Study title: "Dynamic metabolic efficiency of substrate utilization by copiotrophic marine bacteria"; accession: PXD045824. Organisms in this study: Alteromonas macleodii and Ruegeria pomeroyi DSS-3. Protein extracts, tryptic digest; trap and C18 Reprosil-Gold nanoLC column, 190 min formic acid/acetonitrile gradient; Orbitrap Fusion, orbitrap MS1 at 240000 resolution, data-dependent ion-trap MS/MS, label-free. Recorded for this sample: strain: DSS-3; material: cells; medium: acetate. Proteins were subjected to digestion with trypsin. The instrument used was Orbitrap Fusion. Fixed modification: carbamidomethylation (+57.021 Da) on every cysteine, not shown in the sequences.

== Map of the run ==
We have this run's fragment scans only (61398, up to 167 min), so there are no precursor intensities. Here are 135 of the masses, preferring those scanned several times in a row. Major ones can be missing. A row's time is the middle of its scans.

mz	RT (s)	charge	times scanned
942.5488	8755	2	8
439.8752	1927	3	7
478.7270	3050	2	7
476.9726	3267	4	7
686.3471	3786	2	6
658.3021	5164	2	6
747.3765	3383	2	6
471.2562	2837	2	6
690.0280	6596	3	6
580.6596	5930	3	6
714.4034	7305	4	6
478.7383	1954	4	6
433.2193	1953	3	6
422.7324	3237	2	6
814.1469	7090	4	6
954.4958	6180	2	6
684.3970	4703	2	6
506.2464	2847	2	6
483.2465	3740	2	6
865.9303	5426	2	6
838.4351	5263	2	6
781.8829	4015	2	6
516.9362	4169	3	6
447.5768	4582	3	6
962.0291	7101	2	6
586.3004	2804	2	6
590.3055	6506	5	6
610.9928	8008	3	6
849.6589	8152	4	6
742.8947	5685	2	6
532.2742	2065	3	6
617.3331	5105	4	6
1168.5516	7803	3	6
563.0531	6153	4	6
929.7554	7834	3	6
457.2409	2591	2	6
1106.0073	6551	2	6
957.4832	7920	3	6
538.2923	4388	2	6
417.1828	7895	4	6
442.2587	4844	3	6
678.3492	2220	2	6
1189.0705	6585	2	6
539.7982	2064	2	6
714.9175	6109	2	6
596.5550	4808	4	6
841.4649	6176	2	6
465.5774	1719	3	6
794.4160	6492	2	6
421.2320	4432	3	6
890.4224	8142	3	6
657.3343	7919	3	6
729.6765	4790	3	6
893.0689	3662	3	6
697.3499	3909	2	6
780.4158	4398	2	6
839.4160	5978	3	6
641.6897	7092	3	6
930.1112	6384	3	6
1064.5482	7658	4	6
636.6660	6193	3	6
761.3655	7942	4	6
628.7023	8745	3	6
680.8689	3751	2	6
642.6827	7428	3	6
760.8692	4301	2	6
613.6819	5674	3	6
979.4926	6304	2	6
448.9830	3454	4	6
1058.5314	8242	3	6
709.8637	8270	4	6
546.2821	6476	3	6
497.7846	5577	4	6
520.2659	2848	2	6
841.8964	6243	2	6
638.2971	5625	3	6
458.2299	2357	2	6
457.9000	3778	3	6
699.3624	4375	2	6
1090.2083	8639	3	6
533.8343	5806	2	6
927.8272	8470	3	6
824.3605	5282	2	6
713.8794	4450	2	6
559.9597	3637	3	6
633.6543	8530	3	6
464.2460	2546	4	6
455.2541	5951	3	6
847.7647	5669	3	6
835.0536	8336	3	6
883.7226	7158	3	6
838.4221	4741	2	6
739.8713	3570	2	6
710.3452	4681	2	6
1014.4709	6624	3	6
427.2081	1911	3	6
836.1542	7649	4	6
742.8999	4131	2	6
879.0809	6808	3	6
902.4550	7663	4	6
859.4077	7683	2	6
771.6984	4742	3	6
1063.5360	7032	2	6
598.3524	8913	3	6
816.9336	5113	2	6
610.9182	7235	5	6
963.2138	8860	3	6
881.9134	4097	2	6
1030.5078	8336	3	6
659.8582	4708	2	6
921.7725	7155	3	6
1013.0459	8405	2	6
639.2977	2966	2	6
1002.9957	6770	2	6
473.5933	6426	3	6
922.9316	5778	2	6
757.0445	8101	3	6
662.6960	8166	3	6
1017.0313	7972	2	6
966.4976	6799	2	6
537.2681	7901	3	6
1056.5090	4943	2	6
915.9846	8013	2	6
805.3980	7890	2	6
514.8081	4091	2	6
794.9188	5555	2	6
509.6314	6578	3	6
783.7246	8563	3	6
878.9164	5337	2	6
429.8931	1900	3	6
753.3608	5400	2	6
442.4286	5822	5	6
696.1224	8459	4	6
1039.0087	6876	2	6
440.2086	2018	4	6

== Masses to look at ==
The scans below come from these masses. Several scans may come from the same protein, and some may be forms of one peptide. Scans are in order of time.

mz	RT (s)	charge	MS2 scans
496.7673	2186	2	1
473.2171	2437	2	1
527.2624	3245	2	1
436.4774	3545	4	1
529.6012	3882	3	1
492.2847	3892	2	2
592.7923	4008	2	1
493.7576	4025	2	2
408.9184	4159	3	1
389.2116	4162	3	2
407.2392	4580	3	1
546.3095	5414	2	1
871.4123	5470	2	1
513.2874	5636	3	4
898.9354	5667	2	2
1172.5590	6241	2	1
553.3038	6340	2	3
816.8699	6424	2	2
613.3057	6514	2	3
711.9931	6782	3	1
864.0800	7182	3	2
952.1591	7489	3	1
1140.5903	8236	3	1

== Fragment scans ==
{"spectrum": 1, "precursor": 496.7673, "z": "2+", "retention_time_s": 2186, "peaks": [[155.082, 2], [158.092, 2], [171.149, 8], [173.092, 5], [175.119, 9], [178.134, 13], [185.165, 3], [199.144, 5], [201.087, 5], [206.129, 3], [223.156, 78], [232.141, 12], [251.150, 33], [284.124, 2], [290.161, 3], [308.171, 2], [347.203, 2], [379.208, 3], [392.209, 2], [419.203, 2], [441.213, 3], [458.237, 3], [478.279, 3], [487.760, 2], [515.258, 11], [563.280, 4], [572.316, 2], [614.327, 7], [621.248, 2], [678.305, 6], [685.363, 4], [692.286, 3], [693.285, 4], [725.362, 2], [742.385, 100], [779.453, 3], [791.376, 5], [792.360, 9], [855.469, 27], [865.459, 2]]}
Leading candidate: HIGAVGPEGR
P(correct): 99%
Identified fragments:
- GP internal, 155.082
- y1-17, 158.092
- y1, 175.119
- a2, 223.156
- y2, 232.141
- b2, 251.150
- GPE internal, 284.124
- b3-18, 290.161
- b3, 308.171
- b4, 379.208
- y4-17, 441.213
- y4, 458.237
- b5, 478.279
- precursor-18^2, 487.760
- y5, 515.258
- y6, 614.327
- y7, 685.363
- y8-17, 725.362
- y8, 742.385
- y9, 855.469

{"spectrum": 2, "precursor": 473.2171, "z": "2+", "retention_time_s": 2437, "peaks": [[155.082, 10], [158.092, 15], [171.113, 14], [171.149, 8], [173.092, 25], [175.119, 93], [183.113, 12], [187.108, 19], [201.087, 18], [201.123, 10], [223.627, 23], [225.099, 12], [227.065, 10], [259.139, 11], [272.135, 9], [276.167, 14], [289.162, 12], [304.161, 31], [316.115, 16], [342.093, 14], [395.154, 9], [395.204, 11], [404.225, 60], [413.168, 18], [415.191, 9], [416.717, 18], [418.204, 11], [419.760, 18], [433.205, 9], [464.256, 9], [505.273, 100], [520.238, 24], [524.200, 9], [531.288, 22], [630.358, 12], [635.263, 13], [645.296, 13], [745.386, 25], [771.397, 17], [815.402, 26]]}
Leading candidate: [Gln->pyro-Glu]-QDDVTGATR
P(correct): 99%
Identified fragments:
- AT-18 internal, 155.082
- y1-17, 158.092
- AT internal, 173.092
- y1, 175.119
- VT-18 internal, 183.113
- VT internal, 201.123
- b2, 227.065
- y2-17, 259.139
- y2, 276.167
- b3, 342.093
- y4, 404.225
- y5, 505.273
- b5-18, 524.200
Another precursor seems to contribute: AEDVIENR, charge 2, m/z 473.24; its peaks: b2 201.087, y2 289.162, b3 316.115, y3 418.204, y4 531.288, y5 630.358, y6 745.386

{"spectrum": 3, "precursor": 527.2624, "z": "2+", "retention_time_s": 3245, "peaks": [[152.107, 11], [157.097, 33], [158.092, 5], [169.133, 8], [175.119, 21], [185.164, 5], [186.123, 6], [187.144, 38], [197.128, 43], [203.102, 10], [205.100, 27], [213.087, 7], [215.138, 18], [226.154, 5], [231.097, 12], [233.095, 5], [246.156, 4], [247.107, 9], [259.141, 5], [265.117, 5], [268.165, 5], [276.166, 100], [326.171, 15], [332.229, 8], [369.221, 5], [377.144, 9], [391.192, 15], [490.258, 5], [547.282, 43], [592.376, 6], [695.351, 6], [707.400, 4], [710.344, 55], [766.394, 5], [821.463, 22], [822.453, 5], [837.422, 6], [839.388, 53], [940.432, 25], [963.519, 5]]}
Leading candidate: LTEYGVDTR
P(correct): 99%
Identified fragments:
- GV internal, 157.097
- y1-17, 158.092
- y1, 175.119
- a2, 187.144
- b2-18, 197.128
- TE-28 internal, 203.102
- TE-18 internal, 213.087
- b2, 215.138
- TE internal, 231.097
- y2-17, 259.141
- y2, 276.166
- b3-18, 326.171
- y3, 391.192
- y4, 490.258
- y5, 547.282
- y6, 710.344
- y7, 839.388
- y8, 940.432

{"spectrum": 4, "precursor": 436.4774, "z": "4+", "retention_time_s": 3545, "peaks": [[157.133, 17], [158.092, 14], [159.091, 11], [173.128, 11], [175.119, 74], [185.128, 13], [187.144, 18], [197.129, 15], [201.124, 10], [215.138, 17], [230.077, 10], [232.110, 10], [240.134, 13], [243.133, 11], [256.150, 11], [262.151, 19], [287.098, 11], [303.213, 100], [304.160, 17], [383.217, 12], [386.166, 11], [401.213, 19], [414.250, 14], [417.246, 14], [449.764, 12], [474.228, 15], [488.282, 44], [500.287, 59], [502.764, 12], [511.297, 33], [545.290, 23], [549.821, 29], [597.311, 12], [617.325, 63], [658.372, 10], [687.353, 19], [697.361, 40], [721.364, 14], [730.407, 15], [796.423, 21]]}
Leading candidate: DNGVCVVTLNRPDKR
P(correct): 99%
Identified fragments:
- y1-17, 158.092
- y1, 175.119
- b2, 230.077
- b3, 287.098
- y2, 303.213
- b4, 386.166
- y3-17, 401.213
- y7^2, 449.764
- y8^2, 500.287
- y9^2, 549.821

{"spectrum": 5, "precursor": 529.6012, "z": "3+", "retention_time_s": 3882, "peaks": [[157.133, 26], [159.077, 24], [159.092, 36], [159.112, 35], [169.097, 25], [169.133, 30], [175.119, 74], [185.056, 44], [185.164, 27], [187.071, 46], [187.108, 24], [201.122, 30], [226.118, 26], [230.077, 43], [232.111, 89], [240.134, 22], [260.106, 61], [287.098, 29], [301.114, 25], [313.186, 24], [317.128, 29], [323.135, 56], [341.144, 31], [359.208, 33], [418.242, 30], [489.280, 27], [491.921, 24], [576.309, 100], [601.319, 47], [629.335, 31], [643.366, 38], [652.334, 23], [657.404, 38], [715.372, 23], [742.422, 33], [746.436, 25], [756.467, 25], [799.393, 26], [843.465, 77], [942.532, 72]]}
Leading candidate: DNGVCVVTLNRPDK
P(correct): 99%
Identified fragments:
- b2, 230.077
- b3, 287.098
- GVC internal, 317.128
- y10^2, 601.319
- y5, 629.335
- y6, 742.422
- y7, 843.465
- y8, 942.532

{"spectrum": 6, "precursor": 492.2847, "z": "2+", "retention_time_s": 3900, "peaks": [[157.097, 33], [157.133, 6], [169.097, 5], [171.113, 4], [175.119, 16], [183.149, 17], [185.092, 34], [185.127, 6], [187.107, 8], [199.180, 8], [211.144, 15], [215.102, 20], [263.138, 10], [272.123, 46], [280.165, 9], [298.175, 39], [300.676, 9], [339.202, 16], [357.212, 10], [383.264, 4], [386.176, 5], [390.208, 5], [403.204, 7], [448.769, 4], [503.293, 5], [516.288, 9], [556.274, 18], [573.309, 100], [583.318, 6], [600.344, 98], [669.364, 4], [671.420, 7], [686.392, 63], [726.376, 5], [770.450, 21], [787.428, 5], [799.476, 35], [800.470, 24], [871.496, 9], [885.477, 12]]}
Leading candidate: SPLIGINNR
P(correct): 99%
Identified fragments:
- a2, 157.097
- IG internal, 171.113
- y1, 175.119
- PL-28 internal, 183.149
- b2, 185.092
- PL internal, 211.144
- b3-18, 280.165
- b3, 298.175
- y3-17, 386.176
- y3, 403.204
- y8^2, 448.769
- y4, 516.288
- y5, 573.309
- y6-17, 669.364
- y6, 686.392
- y7, 799.476
Another precursor seems to contribute: VDGLPLQSR, charge 2, m/z 492.78; its peaks: b2 215.102, b3 272.123, y3 390.208, y4 503.293, y5 600.344, y7 770.450, y8 885.477

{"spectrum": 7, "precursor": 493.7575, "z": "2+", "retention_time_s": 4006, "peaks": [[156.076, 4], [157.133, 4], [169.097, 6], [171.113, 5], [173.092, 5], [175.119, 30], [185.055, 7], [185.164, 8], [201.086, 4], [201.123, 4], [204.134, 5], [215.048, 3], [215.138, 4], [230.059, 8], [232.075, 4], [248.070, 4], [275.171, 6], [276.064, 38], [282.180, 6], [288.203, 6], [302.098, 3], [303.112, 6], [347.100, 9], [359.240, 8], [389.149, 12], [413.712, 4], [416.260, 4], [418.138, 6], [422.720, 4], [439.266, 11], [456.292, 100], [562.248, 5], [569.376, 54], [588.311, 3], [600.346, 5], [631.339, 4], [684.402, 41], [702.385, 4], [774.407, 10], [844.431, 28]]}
Leading candidate: AACDLPALR
P(correct): 99%
Identified fragments:
- PA internal, 169.097
- y1, 175.119
- AC internal, 232.075
- CD-28 internal, 248.070
- CD internal, 276.064
- LPA internal, 282.180
- y2, 288.203
- b3, 303.112
- ACD internal, 347.100
- y3, 359.240
- CDL internal, 389.149
- y7-18^2, 413.712
- b4, 418.138
- y7^2, 422.720
- y4-17, 439.266
- y4, 456.292
- y5, 569.376
- y6, 684.402
- y7, 844.431

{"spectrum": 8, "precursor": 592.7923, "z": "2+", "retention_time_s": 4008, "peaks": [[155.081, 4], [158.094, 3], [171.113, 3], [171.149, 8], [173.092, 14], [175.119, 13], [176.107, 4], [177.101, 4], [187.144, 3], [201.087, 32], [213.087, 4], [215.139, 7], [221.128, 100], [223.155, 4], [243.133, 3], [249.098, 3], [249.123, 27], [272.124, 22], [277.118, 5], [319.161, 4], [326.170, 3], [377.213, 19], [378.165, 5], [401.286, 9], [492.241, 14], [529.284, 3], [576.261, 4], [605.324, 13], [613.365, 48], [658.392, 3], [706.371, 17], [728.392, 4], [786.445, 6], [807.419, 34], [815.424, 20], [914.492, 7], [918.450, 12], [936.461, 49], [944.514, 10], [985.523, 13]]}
Leading candidate: TFETTLDTTR
P(correct): 99%
Identified fragments:
- y1-17, 158.094
- y1, 175.119
- TL-28 internal, 187.144
- TL internal, 215.139
- a2, 221.128
- b2, 249.123
- FE internal, 277.118
- y3, 377.213
- b3, 378.165
- y4, 492.241
- y5, 605.324
- y6, 706.371
- y7, 807.419
- y8-18, 918.450
- y8, 936.461
Another precursor seems to contribute: AEAVSDPDLIR, charge 2, m/z 593.31; its peaks: b2 201.087, b3 272.124, y3 401.286, y5 613.365, y6 728.392, y7 815.424, y8 914.492, y9 985.523

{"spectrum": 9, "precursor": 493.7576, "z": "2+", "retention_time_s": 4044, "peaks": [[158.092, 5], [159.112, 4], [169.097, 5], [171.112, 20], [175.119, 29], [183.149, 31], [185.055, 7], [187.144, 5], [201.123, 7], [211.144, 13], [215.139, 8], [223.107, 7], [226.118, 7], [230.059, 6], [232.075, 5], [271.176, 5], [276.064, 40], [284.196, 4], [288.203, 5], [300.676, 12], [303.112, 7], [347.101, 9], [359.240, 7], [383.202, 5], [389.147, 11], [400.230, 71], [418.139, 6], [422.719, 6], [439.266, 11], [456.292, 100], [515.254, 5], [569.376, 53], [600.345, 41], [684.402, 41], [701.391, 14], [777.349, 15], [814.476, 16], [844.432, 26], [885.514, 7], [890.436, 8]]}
The same precursor as scan 7. Recurring here: that scan's y1, y2, y3, y4, y5, y6, y7 and y7^2.
Leading candidate: AACDLPALR
P(correct): 99%
Identified fragments:
- y1-17, 158.092
- PA internal, 169.097
- y1, 175.119
- LP-28 internal, 183.149
- LP internal, 211.144
- AC internal, 232.075
- y2-17, 271.176
- CD internal, 276.064
- y2, 288.203
- b3, 303.112
- ACD internal, 347.101
- y3, 359.240
- CDL internal, 389.147
- b4, 418.139
- y7^2, 422.719
- y4-17, 439.266
- y4, 456.292
- y5, 569.376
- y6, 684.402
- y7, 844.432
Another precursor seems to contribute: VALTPQSLR, charge 2, m/z 492.79; its peaks: b2 171.112, b3 284.196, y5 600.345, y6 701.391, y7 814.476, y8 885.514

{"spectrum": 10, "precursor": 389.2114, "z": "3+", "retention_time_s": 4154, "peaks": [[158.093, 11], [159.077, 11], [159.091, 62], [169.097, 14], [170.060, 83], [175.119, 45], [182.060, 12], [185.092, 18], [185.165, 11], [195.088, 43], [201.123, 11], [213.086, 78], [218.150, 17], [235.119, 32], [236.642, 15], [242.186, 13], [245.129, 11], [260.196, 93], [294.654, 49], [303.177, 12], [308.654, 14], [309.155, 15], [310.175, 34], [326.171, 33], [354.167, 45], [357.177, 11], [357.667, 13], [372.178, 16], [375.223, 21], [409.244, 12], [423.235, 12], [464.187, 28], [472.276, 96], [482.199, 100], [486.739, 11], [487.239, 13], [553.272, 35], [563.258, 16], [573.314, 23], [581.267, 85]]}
Leading candidate: HGTADVIPDLK
P(correct): 99%
Identified fragments:
- b2, 195.088
- y4^2, 236.642
- y2-18, 242.186
- y2, 260.196
- IPD internal, 326.171
- y3, 375.223
- b5-18, 464.187
- y4, 472.276
- b5, 482.199
- a6, 553.272
- b6-18, 563.258
- b6, 581.267

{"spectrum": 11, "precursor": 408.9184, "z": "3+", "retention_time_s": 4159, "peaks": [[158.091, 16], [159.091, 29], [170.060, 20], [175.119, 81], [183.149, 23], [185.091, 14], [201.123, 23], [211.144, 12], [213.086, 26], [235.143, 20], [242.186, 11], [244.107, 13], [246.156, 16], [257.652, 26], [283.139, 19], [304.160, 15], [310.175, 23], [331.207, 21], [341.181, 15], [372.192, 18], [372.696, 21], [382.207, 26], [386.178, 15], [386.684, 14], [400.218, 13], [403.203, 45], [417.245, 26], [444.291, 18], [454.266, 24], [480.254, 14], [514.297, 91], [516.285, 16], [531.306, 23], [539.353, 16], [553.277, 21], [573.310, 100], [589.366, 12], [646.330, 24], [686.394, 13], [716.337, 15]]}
Against scan 6, this peptide measures about 241.18 Da heavier. Recurring here: that scan's y1, y3, y4, y5 and y6. Moved by the same mass: scan 6's b3 to 539.353 (b5 here).
Leading candidate: LKSPLIGINNR
P(correct): 99%
Identified fragments:
- y1-17, 158.091
- y1, 175.119
- b2, 242.186
- y3-17, 386.178
- y3, 403.203
- y4, 516.285
- b5, 539.353
- y5, 573.310
- y6, 686.394

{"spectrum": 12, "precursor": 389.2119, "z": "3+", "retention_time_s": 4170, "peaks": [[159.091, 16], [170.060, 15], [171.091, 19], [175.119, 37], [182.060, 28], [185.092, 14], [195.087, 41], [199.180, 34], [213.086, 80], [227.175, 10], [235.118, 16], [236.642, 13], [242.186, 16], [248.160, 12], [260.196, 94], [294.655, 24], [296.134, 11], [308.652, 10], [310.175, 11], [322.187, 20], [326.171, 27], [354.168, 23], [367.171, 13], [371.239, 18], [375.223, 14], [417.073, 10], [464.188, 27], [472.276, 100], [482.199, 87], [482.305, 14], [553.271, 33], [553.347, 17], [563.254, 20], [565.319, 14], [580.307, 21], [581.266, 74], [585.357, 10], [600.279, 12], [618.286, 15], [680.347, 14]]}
The same precursor as scan 10 and at about the same time. The peaks in common include scan 10's b2, b5, b6, y2, y3, y4 and y4^2.
Leading candidate: HGTADVIPDLK
P(correct): 99%
Identified fragments:
- PD-28 internal, 185.092
- b2, 195.087
- PD internal, 213.086
- y4^2, 236.642
- y2-18, 242.186
- y2, 260.196
- b3, 296.134
- IPD internal, 326.171
- b4, 367.171
- y3, 375.223
- b5-18, 464.188
- y4, 472.276
- b5, 482.199
- a6, 553.271
- b6-18, 563.254
- b6, 581.266
- y5, 585.357

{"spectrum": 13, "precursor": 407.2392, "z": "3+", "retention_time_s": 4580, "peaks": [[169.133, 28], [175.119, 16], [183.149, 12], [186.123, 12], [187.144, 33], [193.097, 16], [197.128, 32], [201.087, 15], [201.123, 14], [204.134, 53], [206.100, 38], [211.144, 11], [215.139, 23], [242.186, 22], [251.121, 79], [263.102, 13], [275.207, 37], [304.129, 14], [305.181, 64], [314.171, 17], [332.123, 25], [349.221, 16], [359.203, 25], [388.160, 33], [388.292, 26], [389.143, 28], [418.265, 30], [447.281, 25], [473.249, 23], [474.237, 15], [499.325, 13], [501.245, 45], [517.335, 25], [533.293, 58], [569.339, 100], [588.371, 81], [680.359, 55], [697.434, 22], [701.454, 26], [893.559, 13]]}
Leading candidate: QGYGLIAEIKK
P(correct): 99%
Identified fragments:
- y2, 275.207
- IAE internal, 314.171
- b3-17, 332.123
- b4-18, 388.160
- y3, 388.292
- b4-17, 389.143
- y4-18, 499.325
- b5-18, 501.245
- y4, 517.335
- y5, 588.371
- y6, 701.454
Another precursor seems to contribute: LTLPVKPIPSR, charge 3, m/z 407.60; its peaks: y1 175.119, b2 215.139, y3 359.203, y5 569.339, y6 697.434, y8 893.559

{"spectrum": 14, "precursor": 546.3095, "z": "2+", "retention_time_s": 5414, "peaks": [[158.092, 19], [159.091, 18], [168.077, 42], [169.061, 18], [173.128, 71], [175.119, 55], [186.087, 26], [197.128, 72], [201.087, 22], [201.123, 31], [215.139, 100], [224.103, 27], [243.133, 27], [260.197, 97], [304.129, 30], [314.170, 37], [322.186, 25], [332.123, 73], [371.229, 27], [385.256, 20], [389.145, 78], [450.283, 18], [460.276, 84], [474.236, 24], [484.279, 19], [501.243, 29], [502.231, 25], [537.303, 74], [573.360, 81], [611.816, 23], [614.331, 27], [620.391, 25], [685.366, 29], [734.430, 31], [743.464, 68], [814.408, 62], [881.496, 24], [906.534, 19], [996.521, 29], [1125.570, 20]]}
Relative to scan 13, this peptide measures about 128.09 Da lighter. Moved by the same mass: that scan's y3 to 260.197 (y2 here), y5 to 460.276 (y4 here), y6 to 573.360 (y5 here).
Leading candidate: QGYGLIAEIK
P(correct): 99%
Identified fragments:
- a2, 158.092
- b2-18, 168.077
- b2-17, 169.061
- b2, 186.087
- AE internal, 201.087
- EI-28 internal, 215.139
- EI internal, 243.133
- y2, 260.197
- IAE internal, 314.170
- b3-17, 332.123
- y3-18, 371.229
- b4-17, 389.145
- y4, 460.276
- b5-18, 501.243
- b5-17, 502.231
- precursor-18^2, 537.303
- y5, 573.360
- b6-18, 614.331
- b7-18, 685.366
- y7, 743.464
- b8-18, 814.408
- y8, 906.534

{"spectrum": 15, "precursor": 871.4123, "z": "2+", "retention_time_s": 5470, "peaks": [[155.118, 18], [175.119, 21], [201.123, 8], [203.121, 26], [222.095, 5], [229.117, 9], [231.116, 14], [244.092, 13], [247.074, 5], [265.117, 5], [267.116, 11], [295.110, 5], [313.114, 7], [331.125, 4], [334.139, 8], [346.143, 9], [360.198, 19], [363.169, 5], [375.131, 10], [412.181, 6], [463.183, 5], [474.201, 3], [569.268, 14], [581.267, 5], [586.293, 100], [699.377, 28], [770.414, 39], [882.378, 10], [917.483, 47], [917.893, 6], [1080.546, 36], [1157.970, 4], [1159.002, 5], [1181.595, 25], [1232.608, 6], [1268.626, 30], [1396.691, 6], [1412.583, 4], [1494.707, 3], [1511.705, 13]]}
Leading candidate: VMDQSTYFALPEGQR
P(correct): 99%
Identified fragments:
- y1, 175.119
- a2, 203.121
- b2, 231.116
- DQ internal, 244.092
- MD internal, 247.074
- TY internal, 265.117
- DQS-18 internal, 313.114
- DQS internal, 331.125
- b3, 346.143
- y3, 360.198
- MDQ internal, 375.131
- PEGQ internal, 412.181
- b4, 474.201
- y5-17, 569.268
- y5, 586.293
- y6, 699.377
- y7, 770.414
- y8, 917.483
- y9, 1080.546
- y10, 1181.595
- y11, 1268.626
- y12, 1396.691
- y13, 1511.705

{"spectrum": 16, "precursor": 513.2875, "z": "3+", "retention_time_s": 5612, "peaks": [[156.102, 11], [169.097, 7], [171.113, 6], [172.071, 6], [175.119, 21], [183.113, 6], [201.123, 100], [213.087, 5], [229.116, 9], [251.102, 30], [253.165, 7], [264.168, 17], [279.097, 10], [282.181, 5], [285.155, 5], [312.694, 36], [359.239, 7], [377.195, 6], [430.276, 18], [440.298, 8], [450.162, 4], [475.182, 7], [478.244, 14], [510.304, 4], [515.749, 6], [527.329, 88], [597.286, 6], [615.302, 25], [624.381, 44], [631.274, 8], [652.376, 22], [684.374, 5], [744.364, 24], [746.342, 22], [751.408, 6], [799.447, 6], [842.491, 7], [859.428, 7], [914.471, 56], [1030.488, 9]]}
Leading candidate: GLIRPDFDPPALAR
P(correct): 99%
Identified fragments:
- PA internal, 169.097
- b2, 171.113
- y1, 175.119
- PD internal, 213.087
- y5^2, 264.168
- PAL internal, 282.181
- y6^2, 312.694
- y3, 359.239
- y4, 430.276
- b4, 440.298
- PDFD internal, 475.182
- y5-17, 510.304
- y5, 527.329
- y6, 624.381
- b6, 652.376
- y12^2, 684.374
- b7, 799.447
- b8, 914.471
Another precursor seems to contribute: DIDYGNLMHTAMR, charge 3, m/z 512.90; its peaks: b2 229.116, y3 377.195, y4 478.244, y5 615.302, y6 746.342, y7 859.428, y9 1030.488

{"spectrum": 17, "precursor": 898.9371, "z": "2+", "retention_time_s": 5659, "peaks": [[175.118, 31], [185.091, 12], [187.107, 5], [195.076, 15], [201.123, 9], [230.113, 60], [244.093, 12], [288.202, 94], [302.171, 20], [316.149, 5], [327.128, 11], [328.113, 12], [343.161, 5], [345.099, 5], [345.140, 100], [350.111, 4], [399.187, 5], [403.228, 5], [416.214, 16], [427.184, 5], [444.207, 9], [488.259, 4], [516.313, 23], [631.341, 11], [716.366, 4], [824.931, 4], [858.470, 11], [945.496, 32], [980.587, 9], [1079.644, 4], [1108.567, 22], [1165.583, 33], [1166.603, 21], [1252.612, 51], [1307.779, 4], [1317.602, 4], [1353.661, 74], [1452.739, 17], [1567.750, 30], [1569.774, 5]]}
Leading candidate: TQDVTSGYSNLDLDLR
P(correct): 99%
Identified fragments:
- y1, 175.118
- VT internal, 201.123
- b2, 230.113
- QD internal, 244.093
- y2, 288.202
- DVT internal, 316.149
- b3-18, 327.128
- b3-17, 328.113
- QDV internal, 343.161
- b3, 345.140
- y3, 403.228
- a4, 416.214
- b4-17, 427.184
- b4, 444.207
- y4, 516.313
- y5, 631.341
- y7, 858.470
- y8, 945.496
- y9, 1108.567
- y10, 1165.583
- y11, 1252.612
- y12, 1353.661
- y13, 1452.739
- y14, 1567.750

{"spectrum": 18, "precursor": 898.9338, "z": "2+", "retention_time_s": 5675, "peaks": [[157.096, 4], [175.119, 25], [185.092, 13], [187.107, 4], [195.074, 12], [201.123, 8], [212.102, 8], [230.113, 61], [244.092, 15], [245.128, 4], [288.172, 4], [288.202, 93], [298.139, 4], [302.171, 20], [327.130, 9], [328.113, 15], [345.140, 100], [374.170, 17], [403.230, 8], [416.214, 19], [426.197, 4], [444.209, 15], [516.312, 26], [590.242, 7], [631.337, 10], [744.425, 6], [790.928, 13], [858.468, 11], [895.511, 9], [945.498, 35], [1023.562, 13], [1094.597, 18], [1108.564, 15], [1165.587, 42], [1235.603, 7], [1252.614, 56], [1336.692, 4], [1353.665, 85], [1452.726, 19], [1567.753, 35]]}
Same precursor as scan 17 and at about the same time. Shared peaks include scan 17's y7, y8, y9, y10, y11, y12, y13 and y14.
Leading candidate: TQDVTSGYSNLDLDLR
P(correct): 99%
Identified fragments:
- y1, 175.119
- VT internal, 201.123
- b2-18, 212.102
- b2, 230.113
- QD internal, 244.092
- y2, 288.202
- b3-18, 327.130
- b3-17, 328.113
- b3, 345.140
- y3, 403.230
- a4, 416.214
- b4-18, 426.197
- b4, 444.209
- y4, 516.312
- y5, 631.337
- y6, 744.425
- y7, 858.468
- y8, 945.498
- y9, 1108.564
- y10, 1165.587
- y11, 1252.614
- y12, 1353.665
- y13, 1452.726
- y14, 1567.753

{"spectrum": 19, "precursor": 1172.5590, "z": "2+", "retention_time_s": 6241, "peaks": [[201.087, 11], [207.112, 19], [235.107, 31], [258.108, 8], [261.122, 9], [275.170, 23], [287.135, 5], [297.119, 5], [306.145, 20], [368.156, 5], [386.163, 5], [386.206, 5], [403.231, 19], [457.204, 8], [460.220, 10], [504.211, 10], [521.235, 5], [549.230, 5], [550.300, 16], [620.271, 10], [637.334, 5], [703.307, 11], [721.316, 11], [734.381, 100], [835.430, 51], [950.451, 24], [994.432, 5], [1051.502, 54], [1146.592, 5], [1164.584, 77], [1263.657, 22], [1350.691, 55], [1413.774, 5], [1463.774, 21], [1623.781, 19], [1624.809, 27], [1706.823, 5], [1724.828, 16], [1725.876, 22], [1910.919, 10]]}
Leading candidate: AYAEGGATCLSVLTDTPSFQGAK
P(correct): 99%
Identified fragments:
- AE internal, 201.087
- a2, 207.112
- b2, 235.107
- AEG internal, 258.108
- y3, 275.170
- GGAT internal, 287.135
- b3, 306.145
- y4-17, 386.206
- y4, 403.231
- CLSV internal, 460.220
- a6, 521.235
- b6, 549.230
- y5, 550.300
- b7, 620.271
- y6, 637.334
- b8-18, 703.307
- b8, 721.316
- y7, 734.381
- y8, 835.430
- y9, 950.451
- b10, 994.432
- y10, 1051.502
- y11-18, 1146.592
- y11, 1164.584
- y12, 1263.657
- y13, 1350.691
- y14, 1463.774
- y15, 1623.781
- y16-18, 1706.823
- y16, 1724.828

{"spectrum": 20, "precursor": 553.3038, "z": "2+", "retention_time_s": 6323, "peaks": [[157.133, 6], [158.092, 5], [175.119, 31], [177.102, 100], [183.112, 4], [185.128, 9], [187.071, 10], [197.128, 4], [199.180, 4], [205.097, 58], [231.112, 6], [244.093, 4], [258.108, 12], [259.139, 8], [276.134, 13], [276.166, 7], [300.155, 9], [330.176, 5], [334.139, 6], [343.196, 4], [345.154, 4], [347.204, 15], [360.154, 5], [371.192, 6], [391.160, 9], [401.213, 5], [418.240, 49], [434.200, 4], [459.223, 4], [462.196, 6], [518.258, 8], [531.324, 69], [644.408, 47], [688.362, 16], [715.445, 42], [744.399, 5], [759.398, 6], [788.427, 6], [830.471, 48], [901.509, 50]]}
Leading candidate: GFADALIAATR
P(correct): 99%
Identified fragments:
- AL-28 internal, 157.133
- y1-17, 158.092
- y1, 175.119
- a2, 177.102
- AL internal, 185.128
- AD internal, 187.071
- b2, 205.097
- ADA internal, 258.108
- y2-17, 259.139
- b3, 276.134
- y2, 276.166
- DAL internal, 300.155
- y3-17, 330.176
- FAD internal, 334.139
- y3, 347.204
- ADAL internal, 371.192
- b4, 391.160
- y4-17, 401.213
- y4, 418.240
- a5, 434.200
- b5, 462.196
- y5, 531.324
- y6, 644.408
- b7, 688.362
- y7, 715.445
- b8, 759.398
- y8, 830.471
- y9, 901.509

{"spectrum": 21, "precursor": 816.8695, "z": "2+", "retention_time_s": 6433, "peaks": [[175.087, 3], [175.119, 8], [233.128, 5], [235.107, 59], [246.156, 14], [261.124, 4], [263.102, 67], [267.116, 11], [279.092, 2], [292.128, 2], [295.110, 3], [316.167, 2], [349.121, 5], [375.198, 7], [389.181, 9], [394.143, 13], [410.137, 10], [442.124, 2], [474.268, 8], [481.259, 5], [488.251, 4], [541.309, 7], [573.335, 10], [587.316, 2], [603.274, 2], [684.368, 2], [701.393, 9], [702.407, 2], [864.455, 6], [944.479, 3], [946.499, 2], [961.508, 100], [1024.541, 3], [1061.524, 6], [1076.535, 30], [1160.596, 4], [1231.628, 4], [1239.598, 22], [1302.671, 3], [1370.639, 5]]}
Leading candidate: DFMYDPYQVVEAR
P(correct): 99%
Identified fragments:
- y1, 175.119
- PY-28 internal, 233.128
- a2, 235.107
- y2, 246.156
- PY internal, 261.124
- b2, 263.102
- MY-28 internal, 267.116
- YQ internal, 292.128
- MY internal, 295.110
- y3, 375.198
- PYQ internal, 389.181
- b3, 394.143
- MYD internal, 410.137
- y4, 474.268
- y8^2, 481.259
- PYQV internal, 488.251
- y5, 573.335
- PYQVV internal, 587.316
- y6-17, 684.368
- y6, 701.393
- y7, 864.455
- y8-17, 944.479
- y8, 961.508
- y9, 1076.535
- y10, 1239.598
- y11, 1370.639

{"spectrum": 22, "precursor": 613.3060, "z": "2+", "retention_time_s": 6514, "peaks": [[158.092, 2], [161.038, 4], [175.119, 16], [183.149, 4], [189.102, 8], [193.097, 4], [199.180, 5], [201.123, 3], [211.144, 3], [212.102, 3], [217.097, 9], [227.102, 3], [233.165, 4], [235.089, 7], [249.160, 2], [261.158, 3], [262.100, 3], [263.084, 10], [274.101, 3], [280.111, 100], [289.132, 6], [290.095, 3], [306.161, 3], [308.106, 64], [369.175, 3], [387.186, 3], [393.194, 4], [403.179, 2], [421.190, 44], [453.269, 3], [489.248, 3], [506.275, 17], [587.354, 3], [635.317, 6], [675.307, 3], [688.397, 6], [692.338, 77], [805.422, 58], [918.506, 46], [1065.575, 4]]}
Leading candidate: CFLIGESLMR
P(correct): 99%
Identified fragments:
- y1-17, 158.092
- y1, 175.119
- SL internal, 201.123
- FL-28 internal, 233.165
- FL internal, 261.158
- GES internal, 274.101
- a2, 280.111
- y2-17, 289.132
- b2-18, 290.095
- y2, 306.161
- b2, 308.106
- IGES internal, 387.186
- a3, 393.194
- b3-18, 403.179
- b3, 421.190
- y4-17, 489.248
- y4, 506.275
- y5, 635.317
- y6-17, 675.307
- y6, 692.338
- y7, 805.422
- y8, 918.506
- y9, 1065.575

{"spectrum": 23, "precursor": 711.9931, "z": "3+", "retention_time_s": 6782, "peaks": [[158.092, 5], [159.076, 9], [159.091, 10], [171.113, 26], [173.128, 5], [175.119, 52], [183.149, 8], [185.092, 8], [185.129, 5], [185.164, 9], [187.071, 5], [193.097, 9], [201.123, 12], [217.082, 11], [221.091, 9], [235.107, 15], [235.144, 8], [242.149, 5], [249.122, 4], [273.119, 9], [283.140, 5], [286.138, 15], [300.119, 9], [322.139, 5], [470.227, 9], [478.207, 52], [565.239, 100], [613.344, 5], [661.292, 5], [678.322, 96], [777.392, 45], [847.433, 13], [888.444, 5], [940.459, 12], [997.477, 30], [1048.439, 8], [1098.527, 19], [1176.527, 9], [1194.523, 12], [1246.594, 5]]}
Leading candidate: AVDTTGAGDTFTGYVLSGMDR
P(correct): 99%
Identified fragments:
- y1-17, 158.092
- TG internal, 159.076
- b2, 171.113
- LS-28 internal, 173.128
- y1, 175.119
- GY-28 internal, 193.097
- LS internal, 201.123
- DT internal, 217.082
- GY internal, 221.091
- TF internal, 249.122
- y2-17, 273.119
- b3, 286.138
- TGY internal, 322.139
- b5-18, 470.227
- y4, 478.207
- y5, 565.239
- y6-17, 661.292
- y6, 678.322
- y7, 777.392
- y8, 940.459
- y9, 997.477
- y10, 1098.527
- b13, 1194.523

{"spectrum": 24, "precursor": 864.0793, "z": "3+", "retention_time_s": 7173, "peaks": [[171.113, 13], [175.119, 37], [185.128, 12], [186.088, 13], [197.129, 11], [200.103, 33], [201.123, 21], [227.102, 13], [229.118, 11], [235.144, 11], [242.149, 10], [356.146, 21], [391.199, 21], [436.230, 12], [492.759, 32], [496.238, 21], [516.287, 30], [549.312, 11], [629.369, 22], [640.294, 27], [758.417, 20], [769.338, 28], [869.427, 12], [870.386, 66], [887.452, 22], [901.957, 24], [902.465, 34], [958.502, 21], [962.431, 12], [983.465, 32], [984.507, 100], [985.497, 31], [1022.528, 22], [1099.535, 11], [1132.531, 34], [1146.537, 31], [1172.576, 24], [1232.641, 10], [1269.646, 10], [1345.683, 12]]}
Leading candidate: VYQGQEAADLGLAQYITEGSSFDK
P(correct): 90%
Identified fragments:
- a2, 235.144
- GLA internal, 242.149
- b3, 391.199
- y4, 496.238
- y6, 640.294
- y7, 769.338
- y8, 870.386
- b9, 962.431
- y9, 983.465
- b11, 1132.531
- y10, 1146.537
Another precursor seems to contribute: GGALHLLEYSVEEHPVALQLGGSDPEELAQAAR, charge 4, m/z 864.94; its peaks: y1 175.119, b3 186.088, b5 436.230, y5 516.287, b6 549.312, y7 758.417, y9 984.507, y10 1099.535, b12 1269.646

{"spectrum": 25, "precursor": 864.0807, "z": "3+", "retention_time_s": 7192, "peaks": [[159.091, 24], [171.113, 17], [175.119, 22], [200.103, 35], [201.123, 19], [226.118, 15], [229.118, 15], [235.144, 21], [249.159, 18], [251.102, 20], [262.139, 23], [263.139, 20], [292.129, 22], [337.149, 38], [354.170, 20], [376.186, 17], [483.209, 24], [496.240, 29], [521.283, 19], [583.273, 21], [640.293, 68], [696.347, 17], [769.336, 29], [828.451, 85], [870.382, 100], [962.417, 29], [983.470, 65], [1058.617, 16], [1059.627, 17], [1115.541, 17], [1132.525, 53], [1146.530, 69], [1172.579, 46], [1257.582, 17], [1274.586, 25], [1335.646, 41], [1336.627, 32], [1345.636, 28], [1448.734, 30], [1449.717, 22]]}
Same precursor as scan 24 and at about the same time. Recurring here: that scan's b9, b11, y4, y6, y7, y8, y9 and y10.
Leading candidate: VYQGQEAADLGLAQYITEGSSFDK
P(correct): 99%
Identified fragments:
- LG internal, 171.113
- AQ internal, 200.103
- DL-28 internal, 201.123
- DL internal, 229.118
- a2, 235.144
- y2, 262.139
- b2, 263.139
- YQ internal, 292.129
- y4, 496.240
- y5, 583.273
- y6, 640.293
- y7, 769.336
- y8, 870.382
- b9, 962.417
- y9, 983.470
- b11, 1132.525
- y10, 1146.530
- y11, 1274.586
- y12, 1345.636

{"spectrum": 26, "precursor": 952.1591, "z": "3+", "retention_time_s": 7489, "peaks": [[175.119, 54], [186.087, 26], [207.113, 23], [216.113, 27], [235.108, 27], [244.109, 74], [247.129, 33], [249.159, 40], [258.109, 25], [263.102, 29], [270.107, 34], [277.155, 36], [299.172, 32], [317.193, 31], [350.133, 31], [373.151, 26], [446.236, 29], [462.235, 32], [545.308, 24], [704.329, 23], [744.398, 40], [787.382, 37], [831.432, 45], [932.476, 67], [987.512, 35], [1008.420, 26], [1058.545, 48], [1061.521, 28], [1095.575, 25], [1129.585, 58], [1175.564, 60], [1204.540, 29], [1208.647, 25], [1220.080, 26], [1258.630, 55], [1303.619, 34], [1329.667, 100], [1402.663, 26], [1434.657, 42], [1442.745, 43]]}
Leading candidate: VGSVLLDAAPGDLLVMQNETSAQVEAAR
P(correct): 90%
Identified fragments:
- y1, 175.119
- DAA internal, 258.109
- PGD internal, 270.107
- AQV internal, 299.172
- y3, 317.193
- y4, 446.236
- y5, 545.308
- y7, 744.398
- y8, 831.432
- y9, 932.476
- y10, 1061.521
- b12, 1095.575
- y11, 1175.564
- b13, 1208.647
- y12, 1303.619
- y13, 1434.657
Another precursor seems to contribute: YLGQIAEAADEAAIEAIR, charge 2, m/z 952.49; its peaks: b2 277.155, b4 462.235, y9 987.512, y10 1058.545, y11 1129.585, y12 1258.630, y13 1329.667, y14 1442.745

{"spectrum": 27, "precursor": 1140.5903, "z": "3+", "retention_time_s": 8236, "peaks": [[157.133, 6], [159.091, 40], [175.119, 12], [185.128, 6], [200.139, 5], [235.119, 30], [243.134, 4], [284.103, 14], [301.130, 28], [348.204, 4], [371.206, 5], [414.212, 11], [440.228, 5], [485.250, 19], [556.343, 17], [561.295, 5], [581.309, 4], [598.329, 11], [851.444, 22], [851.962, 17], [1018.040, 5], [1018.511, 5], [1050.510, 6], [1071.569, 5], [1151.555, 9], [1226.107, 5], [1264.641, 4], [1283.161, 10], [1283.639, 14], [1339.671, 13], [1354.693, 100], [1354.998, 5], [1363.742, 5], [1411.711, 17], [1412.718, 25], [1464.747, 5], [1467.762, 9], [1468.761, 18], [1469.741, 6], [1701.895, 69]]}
Leading candidate: AIWNLGSINADMVYAVPHLPGPGETLAASGLER
P(correct): 90%
Identified fragments:
- a2, 157.133
- W immonium, 159.091
- y1, 175.119
- b2, 185.128
- PH internal, 235.119
- LE internal, 243.134
- WN internal, 301.130
- PHL internal, 348.204
- b3, 371.206
- IWN internal, 414.212
- b4, 485.250
- y5, 561.295
- b5-17, 581.309
- b5, 598.329
- y17^2, 851.444
- y20^2, 1018.040
- y24^2, 1226.107
- y25^2, 1283.161
- y26^2, 1339.671
- y14, 1354.693
- y28^2, 1411.711
- b29-18^2, 1464.747
- y15, 1467.762
- y17, 1701.895

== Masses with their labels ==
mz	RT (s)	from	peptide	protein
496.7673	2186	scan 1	HIGAVGPEGR	rbsK
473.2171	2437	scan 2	[Gln->pyro-Glu]-QDDVTGATR	trpC
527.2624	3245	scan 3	LTEYGVDTR	rbsK
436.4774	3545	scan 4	DNGVCVVTLNRPDKR	dmdD
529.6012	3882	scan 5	DNGVCVVTLNRPDK	dmdD
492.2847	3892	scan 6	SPLIGINNR	trpC
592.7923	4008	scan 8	TFETTLDTTR	trpC
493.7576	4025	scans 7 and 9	AACDLPALR	trpC
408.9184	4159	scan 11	LKSPLIGINNR	trpC
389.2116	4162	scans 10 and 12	HGTADVIPDLK	rbsK
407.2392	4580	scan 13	QGYGLIAEIKK	trpC
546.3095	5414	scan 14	QGYGLIAEIK	trpC
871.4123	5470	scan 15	VMDQSTYFALPEGQR	dmdD
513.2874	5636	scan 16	GLIRPDFDPPALAR	trpC
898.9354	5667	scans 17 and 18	TQDVTSGYSNLDLDLR	dmdD
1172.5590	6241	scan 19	AYAEGGATCLSVLTDTPSFQGAK	trpC
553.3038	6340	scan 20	GFADALIAATR	trpC
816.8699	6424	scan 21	DFMYDPYQVVEAR	trpC
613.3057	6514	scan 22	CFLIGESLMR	trpC
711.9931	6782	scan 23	AVDTTGAGDTFTGYVLSGMDR	rbsK
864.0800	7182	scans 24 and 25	VYQGQEAADLGLAQYITEGSSFDK	dmdD
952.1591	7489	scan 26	VGSVLLDAAPGDLLVMQNETSAQVEAAR	rbsK
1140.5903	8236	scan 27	AIWNLGSINADMVYAVPHLPGPGETLAASGLER	rbsK

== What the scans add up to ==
- Scans 1, 3, 10, 12, 23, 26 and 27: 6 peptides of Ribokinase (rbsK, Q5LWG8). These scans cover residues 2-34, 56-65, 71-79, 118-145, 231-251 and 273-283 of its 290 residues.
- Scans 2, 6, 7, 8, 9, 11, 13, 14, 16, 19, 20, 21 and 22: 12 peptides of Indole-3-glycerol phosphate synthase (trpC, Q5LRH7). These scans cover residues 41-62, 68-104, 112-120, 122-134, 183-193, 197-206 and 240-258 of its 270 residues.
- Scans 4, 5, 15, 17, 18, 24 and 25: 5 peptides of Methylthioacryloyl-CoA hydratase (dmdD, Q5LLW6). These scans cover residues 2-32, 130-144 and 174-197 of its 267 residues.